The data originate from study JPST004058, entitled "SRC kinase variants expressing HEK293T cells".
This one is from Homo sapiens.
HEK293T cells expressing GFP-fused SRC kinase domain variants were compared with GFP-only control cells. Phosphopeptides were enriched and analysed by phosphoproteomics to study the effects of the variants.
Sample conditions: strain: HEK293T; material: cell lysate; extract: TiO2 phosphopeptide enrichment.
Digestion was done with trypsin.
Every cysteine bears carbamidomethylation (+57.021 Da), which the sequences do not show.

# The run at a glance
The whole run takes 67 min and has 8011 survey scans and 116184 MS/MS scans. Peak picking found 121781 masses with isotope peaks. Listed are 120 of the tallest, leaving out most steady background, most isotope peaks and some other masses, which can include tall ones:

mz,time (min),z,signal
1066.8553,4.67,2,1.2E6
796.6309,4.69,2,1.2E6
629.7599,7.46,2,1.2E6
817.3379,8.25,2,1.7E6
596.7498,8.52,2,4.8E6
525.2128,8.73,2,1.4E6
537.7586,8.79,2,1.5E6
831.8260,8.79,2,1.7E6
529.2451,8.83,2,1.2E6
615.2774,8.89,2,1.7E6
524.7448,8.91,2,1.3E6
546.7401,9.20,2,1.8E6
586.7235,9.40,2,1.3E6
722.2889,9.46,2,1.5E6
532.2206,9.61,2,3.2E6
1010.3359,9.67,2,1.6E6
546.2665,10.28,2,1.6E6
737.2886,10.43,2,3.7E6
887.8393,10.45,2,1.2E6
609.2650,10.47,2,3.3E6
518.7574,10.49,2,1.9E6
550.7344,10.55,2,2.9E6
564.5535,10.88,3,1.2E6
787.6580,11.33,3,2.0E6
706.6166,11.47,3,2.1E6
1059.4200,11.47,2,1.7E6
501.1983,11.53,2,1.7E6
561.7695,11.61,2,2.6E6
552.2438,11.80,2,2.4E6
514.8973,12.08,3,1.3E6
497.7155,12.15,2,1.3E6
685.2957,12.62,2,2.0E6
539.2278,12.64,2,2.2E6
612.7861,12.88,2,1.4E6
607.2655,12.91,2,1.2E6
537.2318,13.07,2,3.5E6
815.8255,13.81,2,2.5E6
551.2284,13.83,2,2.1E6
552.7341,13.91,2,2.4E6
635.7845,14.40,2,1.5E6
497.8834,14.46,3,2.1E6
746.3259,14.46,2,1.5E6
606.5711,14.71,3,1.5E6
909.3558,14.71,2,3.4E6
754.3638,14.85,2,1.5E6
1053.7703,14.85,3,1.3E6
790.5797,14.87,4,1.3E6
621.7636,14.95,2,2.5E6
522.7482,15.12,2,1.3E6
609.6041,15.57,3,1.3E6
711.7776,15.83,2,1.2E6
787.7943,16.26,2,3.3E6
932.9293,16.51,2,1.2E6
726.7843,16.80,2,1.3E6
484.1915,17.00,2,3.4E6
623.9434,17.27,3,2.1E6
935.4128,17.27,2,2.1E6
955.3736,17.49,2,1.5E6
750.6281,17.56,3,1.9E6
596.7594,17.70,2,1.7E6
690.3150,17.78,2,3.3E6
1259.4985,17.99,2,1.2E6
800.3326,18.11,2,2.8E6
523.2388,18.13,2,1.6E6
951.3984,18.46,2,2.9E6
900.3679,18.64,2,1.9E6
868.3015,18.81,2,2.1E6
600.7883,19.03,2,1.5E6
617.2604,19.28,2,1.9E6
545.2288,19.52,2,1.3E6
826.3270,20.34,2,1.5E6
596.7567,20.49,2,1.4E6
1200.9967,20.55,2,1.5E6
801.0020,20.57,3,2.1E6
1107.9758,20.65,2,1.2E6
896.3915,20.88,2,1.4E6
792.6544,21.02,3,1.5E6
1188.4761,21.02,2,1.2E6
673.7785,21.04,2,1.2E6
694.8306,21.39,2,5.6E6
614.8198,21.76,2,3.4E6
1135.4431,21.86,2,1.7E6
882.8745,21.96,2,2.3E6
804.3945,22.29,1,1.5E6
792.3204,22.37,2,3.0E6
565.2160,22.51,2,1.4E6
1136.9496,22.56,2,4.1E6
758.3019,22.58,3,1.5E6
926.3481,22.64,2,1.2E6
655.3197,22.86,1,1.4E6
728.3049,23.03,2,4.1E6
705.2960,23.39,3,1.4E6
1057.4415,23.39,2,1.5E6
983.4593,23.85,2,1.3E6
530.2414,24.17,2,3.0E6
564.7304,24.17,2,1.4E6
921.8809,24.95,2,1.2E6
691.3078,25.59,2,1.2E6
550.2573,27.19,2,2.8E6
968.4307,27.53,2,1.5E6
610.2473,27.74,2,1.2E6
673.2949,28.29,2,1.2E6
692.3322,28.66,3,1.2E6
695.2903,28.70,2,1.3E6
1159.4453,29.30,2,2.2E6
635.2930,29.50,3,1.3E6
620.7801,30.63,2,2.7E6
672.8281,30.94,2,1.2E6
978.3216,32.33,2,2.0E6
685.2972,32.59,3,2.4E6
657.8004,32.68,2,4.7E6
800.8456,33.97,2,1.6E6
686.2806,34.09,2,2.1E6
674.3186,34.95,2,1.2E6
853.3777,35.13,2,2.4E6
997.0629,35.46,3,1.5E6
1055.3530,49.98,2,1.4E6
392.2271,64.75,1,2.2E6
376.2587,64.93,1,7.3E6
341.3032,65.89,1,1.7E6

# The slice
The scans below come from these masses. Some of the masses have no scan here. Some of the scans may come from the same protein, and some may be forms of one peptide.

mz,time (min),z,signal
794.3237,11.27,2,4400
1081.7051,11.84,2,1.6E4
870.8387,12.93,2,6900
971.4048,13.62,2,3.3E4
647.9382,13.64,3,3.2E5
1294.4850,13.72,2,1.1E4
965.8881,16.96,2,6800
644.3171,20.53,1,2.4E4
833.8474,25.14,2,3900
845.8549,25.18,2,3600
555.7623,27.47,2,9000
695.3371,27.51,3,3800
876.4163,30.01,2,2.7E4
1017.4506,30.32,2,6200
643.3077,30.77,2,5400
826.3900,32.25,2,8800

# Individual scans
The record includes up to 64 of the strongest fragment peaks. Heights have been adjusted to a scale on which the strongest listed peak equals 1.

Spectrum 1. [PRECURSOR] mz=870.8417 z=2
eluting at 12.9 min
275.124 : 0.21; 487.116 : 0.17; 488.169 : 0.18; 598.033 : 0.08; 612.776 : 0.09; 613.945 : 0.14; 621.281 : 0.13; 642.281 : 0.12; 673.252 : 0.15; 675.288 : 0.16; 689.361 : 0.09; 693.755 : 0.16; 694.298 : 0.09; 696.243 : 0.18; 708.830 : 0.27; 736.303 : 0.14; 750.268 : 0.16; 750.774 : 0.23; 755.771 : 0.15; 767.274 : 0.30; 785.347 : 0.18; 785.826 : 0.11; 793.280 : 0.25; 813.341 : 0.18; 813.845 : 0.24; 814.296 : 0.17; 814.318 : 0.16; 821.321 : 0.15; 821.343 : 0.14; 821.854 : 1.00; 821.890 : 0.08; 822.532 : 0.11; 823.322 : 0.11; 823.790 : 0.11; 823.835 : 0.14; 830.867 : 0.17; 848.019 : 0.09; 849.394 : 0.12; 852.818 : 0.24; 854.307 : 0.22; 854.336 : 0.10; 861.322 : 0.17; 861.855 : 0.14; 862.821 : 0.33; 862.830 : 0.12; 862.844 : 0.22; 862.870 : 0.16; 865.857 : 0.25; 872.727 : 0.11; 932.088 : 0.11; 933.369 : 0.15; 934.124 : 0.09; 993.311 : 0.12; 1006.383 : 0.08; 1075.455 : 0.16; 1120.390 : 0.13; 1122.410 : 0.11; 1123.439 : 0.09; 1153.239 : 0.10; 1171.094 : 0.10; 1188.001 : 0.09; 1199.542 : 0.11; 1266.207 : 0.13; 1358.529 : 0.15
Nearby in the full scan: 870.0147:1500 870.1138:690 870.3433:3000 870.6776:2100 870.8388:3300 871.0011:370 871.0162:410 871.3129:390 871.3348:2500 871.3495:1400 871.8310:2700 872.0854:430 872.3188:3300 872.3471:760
Candidate peptides:
1. KSS(ph)PSTGS(ph)LDSGNESK [0.25]
2. KSS(ph)PS(ph)TGSLDSGNESK [0.15]
3. KS(ph)S(ph)PSTGSLDSGNESK [0.10]
4. KSS(ph)PST(ph)GSLDSGNESK [0.10]
Ion assignments (best match):
621.281	y6
736.303	y7
849.394	y8
1358.529	y13
1120.390	b10
821.854	p-H3PO4²⁺

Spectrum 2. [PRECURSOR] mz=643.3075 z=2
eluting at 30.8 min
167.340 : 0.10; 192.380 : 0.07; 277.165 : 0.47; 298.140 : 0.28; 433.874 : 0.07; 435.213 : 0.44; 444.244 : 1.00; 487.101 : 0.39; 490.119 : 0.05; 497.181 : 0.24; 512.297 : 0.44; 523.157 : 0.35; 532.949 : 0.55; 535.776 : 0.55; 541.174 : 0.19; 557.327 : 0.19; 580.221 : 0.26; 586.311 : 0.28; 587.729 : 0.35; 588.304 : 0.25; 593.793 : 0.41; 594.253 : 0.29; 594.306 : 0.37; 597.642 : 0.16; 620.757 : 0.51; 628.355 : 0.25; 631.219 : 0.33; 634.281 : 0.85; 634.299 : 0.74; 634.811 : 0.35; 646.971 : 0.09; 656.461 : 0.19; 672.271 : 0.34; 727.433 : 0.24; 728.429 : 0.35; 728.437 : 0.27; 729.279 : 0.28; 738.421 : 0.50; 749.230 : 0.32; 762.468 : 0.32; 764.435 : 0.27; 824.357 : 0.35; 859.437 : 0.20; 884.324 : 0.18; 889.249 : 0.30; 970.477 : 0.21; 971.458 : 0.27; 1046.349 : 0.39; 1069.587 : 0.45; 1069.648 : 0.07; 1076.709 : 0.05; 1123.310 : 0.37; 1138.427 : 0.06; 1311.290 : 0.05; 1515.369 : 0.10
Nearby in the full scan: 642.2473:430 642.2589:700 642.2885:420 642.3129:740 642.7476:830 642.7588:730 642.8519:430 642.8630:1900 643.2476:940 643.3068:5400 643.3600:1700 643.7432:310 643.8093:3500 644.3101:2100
Candidate peptides:
1. DTVY(ph)AVIPAEK [0.90]
Ion assignments:
444.244	y4
557.327	y5
727.433	y7
729.279	b6
298.140	b3-H2O
824.357	b7-H2O
634.299	p-H2O²⁺

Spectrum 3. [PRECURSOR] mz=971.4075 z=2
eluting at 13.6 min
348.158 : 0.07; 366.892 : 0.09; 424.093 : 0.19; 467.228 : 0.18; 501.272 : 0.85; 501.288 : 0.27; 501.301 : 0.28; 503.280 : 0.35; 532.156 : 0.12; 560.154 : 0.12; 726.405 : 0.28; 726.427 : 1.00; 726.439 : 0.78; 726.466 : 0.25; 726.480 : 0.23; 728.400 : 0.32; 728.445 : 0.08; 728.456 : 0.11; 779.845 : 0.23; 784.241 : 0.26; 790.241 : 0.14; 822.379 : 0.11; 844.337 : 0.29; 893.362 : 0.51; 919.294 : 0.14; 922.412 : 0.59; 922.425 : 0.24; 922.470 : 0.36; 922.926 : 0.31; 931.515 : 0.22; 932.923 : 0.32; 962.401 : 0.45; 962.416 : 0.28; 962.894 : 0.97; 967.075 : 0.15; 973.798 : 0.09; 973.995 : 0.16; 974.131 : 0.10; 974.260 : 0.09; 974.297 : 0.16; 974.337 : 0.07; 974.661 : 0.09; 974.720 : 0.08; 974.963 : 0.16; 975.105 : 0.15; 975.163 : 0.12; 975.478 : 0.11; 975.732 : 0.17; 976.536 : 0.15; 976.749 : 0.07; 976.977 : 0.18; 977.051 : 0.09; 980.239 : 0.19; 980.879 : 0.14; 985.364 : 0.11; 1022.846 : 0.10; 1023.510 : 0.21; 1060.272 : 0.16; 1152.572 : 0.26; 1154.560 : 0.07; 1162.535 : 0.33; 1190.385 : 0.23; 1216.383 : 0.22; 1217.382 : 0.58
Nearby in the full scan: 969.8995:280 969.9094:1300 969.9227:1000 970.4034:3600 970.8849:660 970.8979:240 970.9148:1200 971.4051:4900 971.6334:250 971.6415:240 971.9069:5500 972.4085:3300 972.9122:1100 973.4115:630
Candidate peptides:
1. GVTECY(ph)ECHPKPTQR [0.90]
Ion assignments:
501.272	y4
726.427	y6
1023.510	y8
1152.572	y9
893.362	y13²⁺
790.241	b6
919.294	b7
1216.383	b9
922.412	p-H3PO4²⁺
962.401	p-H2O²⁺
962.894	p-NH3²⁺

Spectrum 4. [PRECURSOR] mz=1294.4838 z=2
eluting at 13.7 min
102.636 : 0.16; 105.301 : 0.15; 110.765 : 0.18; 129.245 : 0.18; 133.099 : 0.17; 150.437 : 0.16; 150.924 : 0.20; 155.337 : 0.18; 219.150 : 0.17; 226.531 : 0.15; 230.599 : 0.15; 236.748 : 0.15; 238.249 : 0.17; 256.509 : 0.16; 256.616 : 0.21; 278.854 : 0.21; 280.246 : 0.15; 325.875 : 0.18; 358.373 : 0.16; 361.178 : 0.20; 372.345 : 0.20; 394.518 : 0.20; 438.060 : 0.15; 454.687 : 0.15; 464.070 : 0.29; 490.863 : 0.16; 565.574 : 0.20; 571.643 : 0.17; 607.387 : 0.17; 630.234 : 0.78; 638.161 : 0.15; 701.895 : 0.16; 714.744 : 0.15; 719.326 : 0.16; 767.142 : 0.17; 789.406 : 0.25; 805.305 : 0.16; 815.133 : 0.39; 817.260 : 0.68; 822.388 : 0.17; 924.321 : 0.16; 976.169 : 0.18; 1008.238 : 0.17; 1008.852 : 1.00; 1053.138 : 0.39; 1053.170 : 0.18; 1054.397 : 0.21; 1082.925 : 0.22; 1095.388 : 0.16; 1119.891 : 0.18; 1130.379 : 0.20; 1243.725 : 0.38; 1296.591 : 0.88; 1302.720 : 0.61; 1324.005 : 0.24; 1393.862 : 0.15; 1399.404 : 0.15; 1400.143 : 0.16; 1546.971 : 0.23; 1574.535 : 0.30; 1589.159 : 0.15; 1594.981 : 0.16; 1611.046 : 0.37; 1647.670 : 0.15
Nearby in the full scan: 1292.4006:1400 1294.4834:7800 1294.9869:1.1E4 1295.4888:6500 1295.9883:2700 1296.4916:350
Candidate peptides: none found

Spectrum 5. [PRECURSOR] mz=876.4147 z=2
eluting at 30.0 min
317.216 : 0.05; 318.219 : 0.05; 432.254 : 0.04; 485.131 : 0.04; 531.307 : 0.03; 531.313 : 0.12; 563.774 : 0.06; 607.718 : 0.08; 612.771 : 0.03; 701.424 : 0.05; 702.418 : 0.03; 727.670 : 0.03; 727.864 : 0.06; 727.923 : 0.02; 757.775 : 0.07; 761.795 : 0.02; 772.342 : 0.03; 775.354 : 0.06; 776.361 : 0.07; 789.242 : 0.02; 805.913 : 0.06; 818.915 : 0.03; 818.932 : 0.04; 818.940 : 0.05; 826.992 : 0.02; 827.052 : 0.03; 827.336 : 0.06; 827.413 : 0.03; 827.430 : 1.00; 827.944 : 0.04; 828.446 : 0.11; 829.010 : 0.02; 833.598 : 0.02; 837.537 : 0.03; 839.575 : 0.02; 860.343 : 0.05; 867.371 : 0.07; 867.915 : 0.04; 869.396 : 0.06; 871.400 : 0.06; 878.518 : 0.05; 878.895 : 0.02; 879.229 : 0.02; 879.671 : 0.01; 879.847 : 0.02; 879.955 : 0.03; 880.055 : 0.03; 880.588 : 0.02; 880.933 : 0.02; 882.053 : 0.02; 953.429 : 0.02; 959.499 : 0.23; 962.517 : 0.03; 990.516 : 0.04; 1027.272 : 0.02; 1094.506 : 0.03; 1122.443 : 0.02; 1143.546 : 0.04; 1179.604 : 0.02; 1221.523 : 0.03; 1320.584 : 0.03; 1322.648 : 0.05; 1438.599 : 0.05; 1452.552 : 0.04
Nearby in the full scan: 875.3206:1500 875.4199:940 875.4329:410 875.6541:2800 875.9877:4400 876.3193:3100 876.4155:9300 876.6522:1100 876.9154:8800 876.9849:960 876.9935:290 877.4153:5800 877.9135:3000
Candidate peptides:
1. VTS(ph)RGPDEEAVVDLGK [0.80]
2. VT(ph)SRGPDEEAVVDLGK [0.10]
Ion assignments (best match):
317.216	y3
531.313	y5
701.424	y7
959.499	y9
776.361	y14²⁺
1122.443	b10
1221.523	b11
1320.584	b12
953.429	b9-H3PO4
827.430	p-H3PO4²⁺
867.915	p-NH3²⁺

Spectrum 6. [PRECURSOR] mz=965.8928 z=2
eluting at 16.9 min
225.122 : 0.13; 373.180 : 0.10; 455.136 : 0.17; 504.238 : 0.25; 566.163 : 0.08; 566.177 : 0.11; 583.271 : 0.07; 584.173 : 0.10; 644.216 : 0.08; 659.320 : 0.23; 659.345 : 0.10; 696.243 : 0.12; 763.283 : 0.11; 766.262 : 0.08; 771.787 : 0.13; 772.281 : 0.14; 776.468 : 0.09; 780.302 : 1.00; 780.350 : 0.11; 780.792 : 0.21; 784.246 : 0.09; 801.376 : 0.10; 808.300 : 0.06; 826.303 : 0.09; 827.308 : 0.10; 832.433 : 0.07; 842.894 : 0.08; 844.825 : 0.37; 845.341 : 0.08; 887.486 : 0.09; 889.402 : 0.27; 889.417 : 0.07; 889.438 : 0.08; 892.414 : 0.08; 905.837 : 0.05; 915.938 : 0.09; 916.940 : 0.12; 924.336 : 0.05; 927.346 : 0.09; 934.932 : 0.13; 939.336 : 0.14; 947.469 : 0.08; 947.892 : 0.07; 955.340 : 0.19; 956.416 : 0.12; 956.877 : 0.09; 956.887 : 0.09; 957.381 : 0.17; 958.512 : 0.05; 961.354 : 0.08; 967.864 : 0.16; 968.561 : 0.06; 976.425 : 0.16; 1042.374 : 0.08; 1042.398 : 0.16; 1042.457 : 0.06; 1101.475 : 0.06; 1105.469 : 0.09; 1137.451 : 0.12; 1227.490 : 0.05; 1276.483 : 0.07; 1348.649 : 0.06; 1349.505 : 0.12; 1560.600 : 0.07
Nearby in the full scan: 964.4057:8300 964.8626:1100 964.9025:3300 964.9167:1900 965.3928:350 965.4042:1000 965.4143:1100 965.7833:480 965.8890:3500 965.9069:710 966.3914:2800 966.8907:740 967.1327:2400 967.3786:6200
Candidate peptides:
1. EIEPNY(ph)ESPSSNNQDK [0.90]
Ion assignments:
504.238	y4
889.402	y8
976.425	y9
1105.469	y10
780.302	y13²⁺
844.825	y14²⁺
583.271	b5
826.303	b6
955.340	b7
1042.374	b8
771.787	y13-NH3²⁺
225.122	b2-H2O
808.300	b6-H2O
927.346	a7
956.887	p-H2O²⁺
957.381	p-NH3²⁺
584.173	internal EPNY(ph)

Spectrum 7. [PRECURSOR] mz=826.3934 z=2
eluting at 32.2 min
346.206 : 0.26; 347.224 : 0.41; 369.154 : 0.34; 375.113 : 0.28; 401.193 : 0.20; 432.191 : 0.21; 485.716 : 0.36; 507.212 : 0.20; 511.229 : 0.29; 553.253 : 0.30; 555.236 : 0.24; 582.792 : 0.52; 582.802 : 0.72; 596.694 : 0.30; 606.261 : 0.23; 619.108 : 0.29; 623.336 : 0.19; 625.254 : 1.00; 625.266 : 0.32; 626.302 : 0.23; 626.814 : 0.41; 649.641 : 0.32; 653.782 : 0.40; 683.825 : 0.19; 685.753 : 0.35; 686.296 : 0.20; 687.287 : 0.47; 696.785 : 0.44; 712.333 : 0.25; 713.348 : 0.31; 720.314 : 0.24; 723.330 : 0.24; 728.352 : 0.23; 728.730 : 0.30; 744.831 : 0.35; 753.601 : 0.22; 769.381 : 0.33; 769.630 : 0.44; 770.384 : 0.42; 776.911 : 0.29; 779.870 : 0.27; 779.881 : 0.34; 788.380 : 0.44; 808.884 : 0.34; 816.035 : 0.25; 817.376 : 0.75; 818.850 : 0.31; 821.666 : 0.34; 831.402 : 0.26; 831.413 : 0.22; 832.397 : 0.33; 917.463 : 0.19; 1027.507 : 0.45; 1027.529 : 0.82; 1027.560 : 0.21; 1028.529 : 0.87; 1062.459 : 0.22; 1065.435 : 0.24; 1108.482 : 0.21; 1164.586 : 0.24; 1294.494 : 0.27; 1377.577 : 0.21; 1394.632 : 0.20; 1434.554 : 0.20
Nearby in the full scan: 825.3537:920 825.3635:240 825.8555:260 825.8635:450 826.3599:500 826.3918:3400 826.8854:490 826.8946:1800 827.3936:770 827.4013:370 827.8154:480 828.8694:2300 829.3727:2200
Candidate peptides:
1. DLGDSHPVLY(ph)QSLK [0.99]
Ion assignments:
347.224	y3
831.402	y6
1027.529	y8
1164.586	y9
582.792	y9²⁺
626.302	y10²⁺
683.825	y11²⁺
712.333	y12²⁺
625.254	b6
696.785	b12²⁺
744.831	b13-NH3²⁺
817.376	p-H2O²⁺
1028.529	y8 13C

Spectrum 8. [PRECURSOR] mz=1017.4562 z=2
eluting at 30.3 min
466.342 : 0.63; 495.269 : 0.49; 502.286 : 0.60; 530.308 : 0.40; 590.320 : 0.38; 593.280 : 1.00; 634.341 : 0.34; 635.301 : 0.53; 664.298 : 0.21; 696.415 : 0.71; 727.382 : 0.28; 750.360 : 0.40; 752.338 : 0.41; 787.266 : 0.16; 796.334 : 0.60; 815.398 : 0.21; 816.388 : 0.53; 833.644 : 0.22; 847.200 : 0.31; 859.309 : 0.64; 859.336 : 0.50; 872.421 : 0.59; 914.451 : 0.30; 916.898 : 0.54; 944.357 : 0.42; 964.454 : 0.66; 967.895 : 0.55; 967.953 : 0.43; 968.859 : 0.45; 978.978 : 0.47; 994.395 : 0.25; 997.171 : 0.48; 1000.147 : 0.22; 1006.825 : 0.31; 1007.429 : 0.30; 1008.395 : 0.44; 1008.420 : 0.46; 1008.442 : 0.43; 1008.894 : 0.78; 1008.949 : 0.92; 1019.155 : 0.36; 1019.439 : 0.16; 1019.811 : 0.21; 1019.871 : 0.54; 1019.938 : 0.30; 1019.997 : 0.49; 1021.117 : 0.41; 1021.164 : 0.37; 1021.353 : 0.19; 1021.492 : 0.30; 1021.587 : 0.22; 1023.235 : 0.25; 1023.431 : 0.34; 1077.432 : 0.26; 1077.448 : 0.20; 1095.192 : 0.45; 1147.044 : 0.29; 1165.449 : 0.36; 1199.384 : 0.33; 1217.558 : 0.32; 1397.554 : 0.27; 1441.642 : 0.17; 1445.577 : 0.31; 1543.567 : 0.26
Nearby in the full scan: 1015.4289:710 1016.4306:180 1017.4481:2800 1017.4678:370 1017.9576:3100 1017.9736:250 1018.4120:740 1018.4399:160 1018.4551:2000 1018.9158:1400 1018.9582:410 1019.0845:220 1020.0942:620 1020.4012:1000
Candidate peptides:
1. TTSVISHT(ph)YEEIETESK [0.40]
2. TTSVISHTY(ph)EEIETESK [0.15]
3. TTSVIS(ph)HTYEEIETESK [0.15]
4. T(ph)TSVISHTYEEIETESK [0.15]
Ion assignments (best match):
593.280	y5
964.454	y8
1445.577	y11
502.286	b5
1441.642	b12
1008.442	p-H2O²⁺
1008.949	p-NH3²⁺

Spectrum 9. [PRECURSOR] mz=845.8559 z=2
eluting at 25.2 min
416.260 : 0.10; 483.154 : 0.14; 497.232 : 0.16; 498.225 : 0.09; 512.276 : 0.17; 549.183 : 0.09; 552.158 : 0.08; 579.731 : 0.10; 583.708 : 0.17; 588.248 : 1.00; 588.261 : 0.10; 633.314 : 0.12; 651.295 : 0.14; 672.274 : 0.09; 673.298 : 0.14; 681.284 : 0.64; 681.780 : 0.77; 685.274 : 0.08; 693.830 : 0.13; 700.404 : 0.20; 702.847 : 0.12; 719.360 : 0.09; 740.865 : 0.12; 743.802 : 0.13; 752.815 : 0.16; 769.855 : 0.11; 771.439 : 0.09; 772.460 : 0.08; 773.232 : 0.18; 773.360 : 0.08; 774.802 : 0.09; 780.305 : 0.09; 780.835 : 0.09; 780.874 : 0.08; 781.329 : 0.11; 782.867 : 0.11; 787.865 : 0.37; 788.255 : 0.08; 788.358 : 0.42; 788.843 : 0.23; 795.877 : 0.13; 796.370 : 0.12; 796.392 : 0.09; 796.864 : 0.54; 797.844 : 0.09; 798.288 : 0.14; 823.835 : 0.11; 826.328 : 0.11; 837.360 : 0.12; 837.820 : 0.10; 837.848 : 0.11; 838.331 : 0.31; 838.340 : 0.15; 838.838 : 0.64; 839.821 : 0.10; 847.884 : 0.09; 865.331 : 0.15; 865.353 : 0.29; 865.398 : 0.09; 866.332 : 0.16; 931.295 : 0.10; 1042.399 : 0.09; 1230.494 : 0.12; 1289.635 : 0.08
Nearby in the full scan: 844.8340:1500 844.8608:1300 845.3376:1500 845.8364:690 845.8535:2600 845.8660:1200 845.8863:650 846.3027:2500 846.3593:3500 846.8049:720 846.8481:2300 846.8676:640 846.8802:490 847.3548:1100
Candidate peptides:
1. S(ph)TSSPY(ph)HAGNLLQR [0.25]
2. STS(ph)SPY(ph)HAGNLLQR [0.10]
3. STSS(ph)PY(ph)HAGNLLQR [0.10]
Ion assignments (best match):
416.260	y3
700.404	y6
771.439	y7
796.864	p-H3PO4²⁺

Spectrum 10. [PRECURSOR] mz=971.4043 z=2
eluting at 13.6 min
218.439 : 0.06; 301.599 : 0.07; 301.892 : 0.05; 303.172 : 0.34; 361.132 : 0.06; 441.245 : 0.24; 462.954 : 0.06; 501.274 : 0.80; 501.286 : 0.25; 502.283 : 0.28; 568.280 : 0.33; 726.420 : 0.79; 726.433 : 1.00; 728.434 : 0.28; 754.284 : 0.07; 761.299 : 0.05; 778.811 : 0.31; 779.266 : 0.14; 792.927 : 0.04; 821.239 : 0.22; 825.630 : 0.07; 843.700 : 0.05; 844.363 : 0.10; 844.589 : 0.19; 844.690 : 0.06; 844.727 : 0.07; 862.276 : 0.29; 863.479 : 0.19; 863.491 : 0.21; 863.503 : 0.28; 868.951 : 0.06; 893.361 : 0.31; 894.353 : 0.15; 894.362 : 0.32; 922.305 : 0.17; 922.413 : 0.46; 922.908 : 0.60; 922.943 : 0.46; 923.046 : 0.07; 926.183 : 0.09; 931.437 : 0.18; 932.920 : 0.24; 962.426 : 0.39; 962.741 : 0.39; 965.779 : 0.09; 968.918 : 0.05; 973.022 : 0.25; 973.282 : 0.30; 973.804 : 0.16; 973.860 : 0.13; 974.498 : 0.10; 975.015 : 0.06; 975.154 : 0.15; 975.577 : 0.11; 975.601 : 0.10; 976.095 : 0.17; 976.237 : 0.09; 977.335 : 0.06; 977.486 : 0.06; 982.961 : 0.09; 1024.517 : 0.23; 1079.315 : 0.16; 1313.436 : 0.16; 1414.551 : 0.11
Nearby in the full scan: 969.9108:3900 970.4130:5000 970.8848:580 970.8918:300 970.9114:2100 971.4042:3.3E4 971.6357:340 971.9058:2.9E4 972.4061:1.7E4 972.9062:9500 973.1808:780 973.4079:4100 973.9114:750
The same precursor as scan 3 and at about the same time. Recurring here: that scan's y4, y6 and y13²⁺.
Candidate peptides:
1. GVTECY(ph)ECHPKPTQR [0.70]
2. GVT(ph)ECYECHPKPTQR [0.20]
Ion assignments (best match):
303.172	y2
501.274	y4
726.420	y6
863.479	y7
893.361	y13²⁺
1079.315	b8
1313.436	b10
922.413	p-H3PO4²⁺
922.908	p-H3PO4²⁺ 13C

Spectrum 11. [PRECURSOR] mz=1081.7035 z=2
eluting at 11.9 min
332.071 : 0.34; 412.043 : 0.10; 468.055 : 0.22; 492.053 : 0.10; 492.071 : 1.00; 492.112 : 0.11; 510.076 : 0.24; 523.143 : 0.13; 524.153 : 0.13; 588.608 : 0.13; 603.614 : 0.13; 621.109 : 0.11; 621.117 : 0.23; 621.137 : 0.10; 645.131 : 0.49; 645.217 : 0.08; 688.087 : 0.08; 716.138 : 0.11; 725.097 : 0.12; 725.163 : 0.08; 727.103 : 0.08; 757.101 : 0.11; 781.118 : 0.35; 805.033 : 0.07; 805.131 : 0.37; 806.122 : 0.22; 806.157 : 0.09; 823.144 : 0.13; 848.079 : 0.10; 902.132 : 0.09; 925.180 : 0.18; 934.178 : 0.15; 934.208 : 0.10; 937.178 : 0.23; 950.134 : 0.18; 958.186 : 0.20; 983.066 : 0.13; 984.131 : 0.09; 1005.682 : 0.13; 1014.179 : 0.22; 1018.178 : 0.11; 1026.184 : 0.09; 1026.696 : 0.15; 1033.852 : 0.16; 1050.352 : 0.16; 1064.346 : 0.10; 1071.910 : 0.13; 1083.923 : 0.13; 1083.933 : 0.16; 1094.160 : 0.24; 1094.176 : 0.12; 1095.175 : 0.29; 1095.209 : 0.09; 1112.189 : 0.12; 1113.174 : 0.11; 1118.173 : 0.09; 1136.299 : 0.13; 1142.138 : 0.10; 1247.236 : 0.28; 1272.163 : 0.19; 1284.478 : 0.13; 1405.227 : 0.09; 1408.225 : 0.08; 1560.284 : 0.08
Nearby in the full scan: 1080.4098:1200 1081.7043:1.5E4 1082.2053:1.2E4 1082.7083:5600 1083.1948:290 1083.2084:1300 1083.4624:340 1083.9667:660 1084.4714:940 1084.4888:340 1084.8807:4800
Candidate peptides: unassigned

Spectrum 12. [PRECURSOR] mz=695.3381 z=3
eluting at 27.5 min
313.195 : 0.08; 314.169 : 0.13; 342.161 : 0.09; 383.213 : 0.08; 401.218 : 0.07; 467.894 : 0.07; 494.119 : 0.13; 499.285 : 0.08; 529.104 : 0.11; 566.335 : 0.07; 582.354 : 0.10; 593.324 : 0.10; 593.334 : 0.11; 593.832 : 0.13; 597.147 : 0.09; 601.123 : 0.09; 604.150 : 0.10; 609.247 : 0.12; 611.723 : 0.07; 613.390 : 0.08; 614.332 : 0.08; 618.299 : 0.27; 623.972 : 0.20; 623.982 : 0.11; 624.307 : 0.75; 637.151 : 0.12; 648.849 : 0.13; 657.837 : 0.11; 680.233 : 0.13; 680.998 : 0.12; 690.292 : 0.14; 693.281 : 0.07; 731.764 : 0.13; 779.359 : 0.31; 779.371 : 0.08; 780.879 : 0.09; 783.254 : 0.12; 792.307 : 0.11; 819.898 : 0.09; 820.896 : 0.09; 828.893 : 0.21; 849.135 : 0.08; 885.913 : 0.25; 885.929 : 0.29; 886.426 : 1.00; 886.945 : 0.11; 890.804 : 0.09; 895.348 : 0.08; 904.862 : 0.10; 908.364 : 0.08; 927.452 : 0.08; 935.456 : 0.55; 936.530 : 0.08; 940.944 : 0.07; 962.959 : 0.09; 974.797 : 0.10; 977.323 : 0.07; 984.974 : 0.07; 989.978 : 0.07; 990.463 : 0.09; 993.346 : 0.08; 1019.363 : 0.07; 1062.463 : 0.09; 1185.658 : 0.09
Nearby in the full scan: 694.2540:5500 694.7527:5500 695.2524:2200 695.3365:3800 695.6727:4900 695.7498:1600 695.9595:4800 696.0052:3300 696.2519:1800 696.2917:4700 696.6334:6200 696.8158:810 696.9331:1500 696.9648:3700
Candidate peptides:
1. DVVNVY(ph)EPQLQHHVAQK [0.90]
Ion assignments:
593.324	y10²⁺
779.359	y12²⁺
828.893	y13²⁺
885.913	y14²⁺
935.456	y15²⁺
623.972	y15³⁺
984.974	y16²⁺
314.169	b3

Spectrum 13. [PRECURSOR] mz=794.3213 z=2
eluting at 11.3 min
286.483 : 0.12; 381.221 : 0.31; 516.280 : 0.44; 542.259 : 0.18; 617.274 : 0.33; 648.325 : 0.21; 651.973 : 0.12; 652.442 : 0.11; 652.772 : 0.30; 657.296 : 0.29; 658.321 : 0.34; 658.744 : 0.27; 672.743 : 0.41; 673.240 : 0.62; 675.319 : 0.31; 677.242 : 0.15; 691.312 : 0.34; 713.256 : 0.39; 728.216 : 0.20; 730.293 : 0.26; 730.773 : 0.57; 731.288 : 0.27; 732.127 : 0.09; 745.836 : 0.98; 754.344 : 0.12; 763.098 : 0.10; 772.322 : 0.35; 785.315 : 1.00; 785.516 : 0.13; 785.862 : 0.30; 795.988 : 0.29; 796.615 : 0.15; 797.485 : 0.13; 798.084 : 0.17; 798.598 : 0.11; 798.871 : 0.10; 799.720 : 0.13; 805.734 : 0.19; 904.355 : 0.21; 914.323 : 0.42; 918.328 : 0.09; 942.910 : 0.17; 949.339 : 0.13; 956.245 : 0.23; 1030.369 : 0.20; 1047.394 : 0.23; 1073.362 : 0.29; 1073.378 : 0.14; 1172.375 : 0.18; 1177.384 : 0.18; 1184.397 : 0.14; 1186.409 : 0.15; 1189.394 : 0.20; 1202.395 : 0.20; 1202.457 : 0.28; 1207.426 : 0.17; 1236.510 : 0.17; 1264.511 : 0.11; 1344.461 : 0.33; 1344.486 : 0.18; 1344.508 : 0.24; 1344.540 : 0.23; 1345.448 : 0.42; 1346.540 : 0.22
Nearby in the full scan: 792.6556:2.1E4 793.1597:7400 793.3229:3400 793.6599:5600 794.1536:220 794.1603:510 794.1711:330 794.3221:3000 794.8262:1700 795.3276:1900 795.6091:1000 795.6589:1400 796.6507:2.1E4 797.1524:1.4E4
Candidate peptides:
1. KGVTECY(ph)ECHPK [0.99]
Ion assignments:
381.221	y3
1073.362	y7
1202.395	y8
675.319	b6
918.328	b7
1047.394	b8
1207.426	b9
1344.486	b10
672.743	b10²⁺
1184.397	y8-H2O
657.296	b6-H2O
1030.369	b8-NH3
1189.394	b9-H2O
785.315	p-H2O²⁺
673.240	b10²⁺ 13C

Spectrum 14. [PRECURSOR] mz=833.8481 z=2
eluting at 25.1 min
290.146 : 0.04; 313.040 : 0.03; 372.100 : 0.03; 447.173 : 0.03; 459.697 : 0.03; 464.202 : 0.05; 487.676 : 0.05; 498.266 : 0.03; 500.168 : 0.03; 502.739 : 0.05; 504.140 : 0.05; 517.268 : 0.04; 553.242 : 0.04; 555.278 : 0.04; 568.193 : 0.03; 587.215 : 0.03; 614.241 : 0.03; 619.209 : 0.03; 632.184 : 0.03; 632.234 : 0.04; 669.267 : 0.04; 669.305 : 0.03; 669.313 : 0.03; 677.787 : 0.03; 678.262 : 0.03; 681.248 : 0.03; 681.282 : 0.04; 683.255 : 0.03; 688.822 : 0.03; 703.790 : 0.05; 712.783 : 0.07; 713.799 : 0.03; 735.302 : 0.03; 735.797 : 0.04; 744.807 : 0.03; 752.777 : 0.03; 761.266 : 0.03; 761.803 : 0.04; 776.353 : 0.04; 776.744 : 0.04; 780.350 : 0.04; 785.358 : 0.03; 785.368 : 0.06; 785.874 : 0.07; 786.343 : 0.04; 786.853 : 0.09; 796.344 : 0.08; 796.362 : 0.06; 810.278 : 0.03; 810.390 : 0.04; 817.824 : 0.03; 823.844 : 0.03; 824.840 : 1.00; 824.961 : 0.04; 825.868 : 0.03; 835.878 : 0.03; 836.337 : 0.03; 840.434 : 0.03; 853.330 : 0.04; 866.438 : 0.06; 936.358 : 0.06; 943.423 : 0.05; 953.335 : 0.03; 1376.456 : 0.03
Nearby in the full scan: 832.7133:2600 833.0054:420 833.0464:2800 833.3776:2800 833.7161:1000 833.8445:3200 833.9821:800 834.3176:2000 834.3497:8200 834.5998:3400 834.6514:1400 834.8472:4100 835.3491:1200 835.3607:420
Candidate peptides:
1. EIY(ph)THFTCATDTK [0.70]
2. EIYT(ph)HFTCATDTK [0.20]
Ion assignments (best match):
796.344	y7
943.423	y8
712.783	y11²⁺
587.215	b4
517.268	y5-H2O
703.790	y11-H2O²⁺
853.330	b6-H2O
824.840	p-H2O²⁺

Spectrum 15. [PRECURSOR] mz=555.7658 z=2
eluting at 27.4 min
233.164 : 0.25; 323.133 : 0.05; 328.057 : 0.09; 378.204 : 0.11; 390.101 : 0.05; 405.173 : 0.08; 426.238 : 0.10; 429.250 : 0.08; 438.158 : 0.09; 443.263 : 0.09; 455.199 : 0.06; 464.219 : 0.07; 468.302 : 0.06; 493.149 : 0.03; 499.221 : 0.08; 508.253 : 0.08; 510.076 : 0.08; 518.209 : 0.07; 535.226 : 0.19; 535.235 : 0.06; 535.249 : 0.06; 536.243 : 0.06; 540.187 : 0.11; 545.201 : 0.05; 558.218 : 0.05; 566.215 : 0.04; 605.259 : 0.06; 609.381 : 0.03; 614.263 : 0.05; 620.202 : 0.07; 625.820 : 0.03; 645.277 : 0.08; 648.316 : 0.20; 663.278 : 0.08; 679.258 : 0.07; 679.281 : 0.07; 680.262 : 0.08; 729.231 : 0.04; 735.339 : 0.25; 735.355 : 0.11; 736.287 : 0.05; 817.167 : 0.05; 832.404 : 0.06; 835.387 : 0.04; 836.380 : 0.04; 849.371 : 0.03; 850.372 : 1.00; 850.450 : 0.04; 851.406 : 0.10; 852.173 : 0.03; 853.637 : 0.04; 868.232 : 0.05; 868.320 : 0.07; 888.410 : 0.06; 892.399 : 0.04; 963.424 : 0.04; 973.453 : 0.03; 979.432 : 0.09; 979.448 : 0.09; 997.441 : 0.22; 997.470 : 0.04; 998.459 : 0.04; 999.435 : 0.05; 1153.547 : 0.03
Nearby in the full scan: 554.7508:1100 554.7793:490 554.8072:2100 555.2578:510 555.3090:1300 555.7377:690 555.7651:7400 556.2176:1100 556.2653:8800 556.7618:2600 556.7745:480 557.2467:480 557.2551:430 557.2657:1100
Candidate peptides:
1. LFDSICNNK [0.99]
Ion assignments:
535.226	y4
648.316	y5
735.339	y6
997.441	y8
499.221	y8²⁺
850.372	b7
979.432	y8-H2O
233.164	a2

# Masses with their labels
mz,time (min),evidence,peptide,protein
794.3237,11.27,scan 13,KGVTECY(ph)ECHPK,UBA2
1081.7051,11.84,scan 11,unlabelled,-
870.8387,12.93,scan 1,KSS(ph)PSTGS(ph)LDSGNESK (only a guess),"ACAP2, if the peptide is right"
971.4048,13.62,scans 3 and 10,GVTECY(ph)ECHPKPTQR,UBA2
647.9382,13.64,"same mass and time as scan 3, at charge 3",GVTECY(ph)ECHPKPTQR,UBA2
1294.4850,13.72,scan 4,unlabelled,-
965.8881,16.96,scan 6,EIEPNY(ph)ESPSSNNQDK,PEAK1
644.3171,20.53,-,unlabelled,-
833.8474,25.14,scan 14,EIY(ph)THFTCATDTK (site uncertain),GNAI3 (or a close relative)
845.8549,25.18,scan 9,S(ph)TSSPY(ph)HAGNLLQR (only a guess),"PEAK1, if the peptide is right"
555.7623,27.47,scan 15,LFDSICNNK,GNAI3 (or a close relative)
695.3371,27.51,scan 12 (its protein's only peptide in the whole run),DVVNVY(ph)EPQLQHHVAQK,UAP1 (rests on one peptide)
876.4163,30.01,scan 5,VTS(ph)RGPDEEAVVDLGK (site uncertain),a variant or close relative of SLC4A7
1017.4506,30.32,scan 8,TTSVISHT(ph)YEEIETESK (site uncertain),PEAK1
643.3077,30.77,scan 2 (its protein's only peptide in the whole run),DTVY(ph)AVIPAEK,ATPAF1 (rests on one peptide)
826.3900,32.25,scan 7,DLGDSHPVLY(ph)QSLK,UBE3A

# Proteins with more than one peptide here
- Scans 3, 10 and 13: 2 peptides of SUMO-activating enzyme subunit 2 (UBA2, Q9UBT2). These scans cover residues 153-168 of its 640 residues.
- Scans 6 and 8: 2 peptides of Inactive tyrosine-protein kinase PEAK1 (PEAK1, Q9H792). These scans cover residues 382-397 and 657-673 of its 1746 residues. Scan 9 may belong here too.
- Scans 14 and 15: 2 peptides of Guanine nucleotide-binding protein G(i) subunit alpha-3 (GNAI3, P08754). These scans cover residues 249-257 and 318-330 of its 354 residues. Each could also come from a close relative.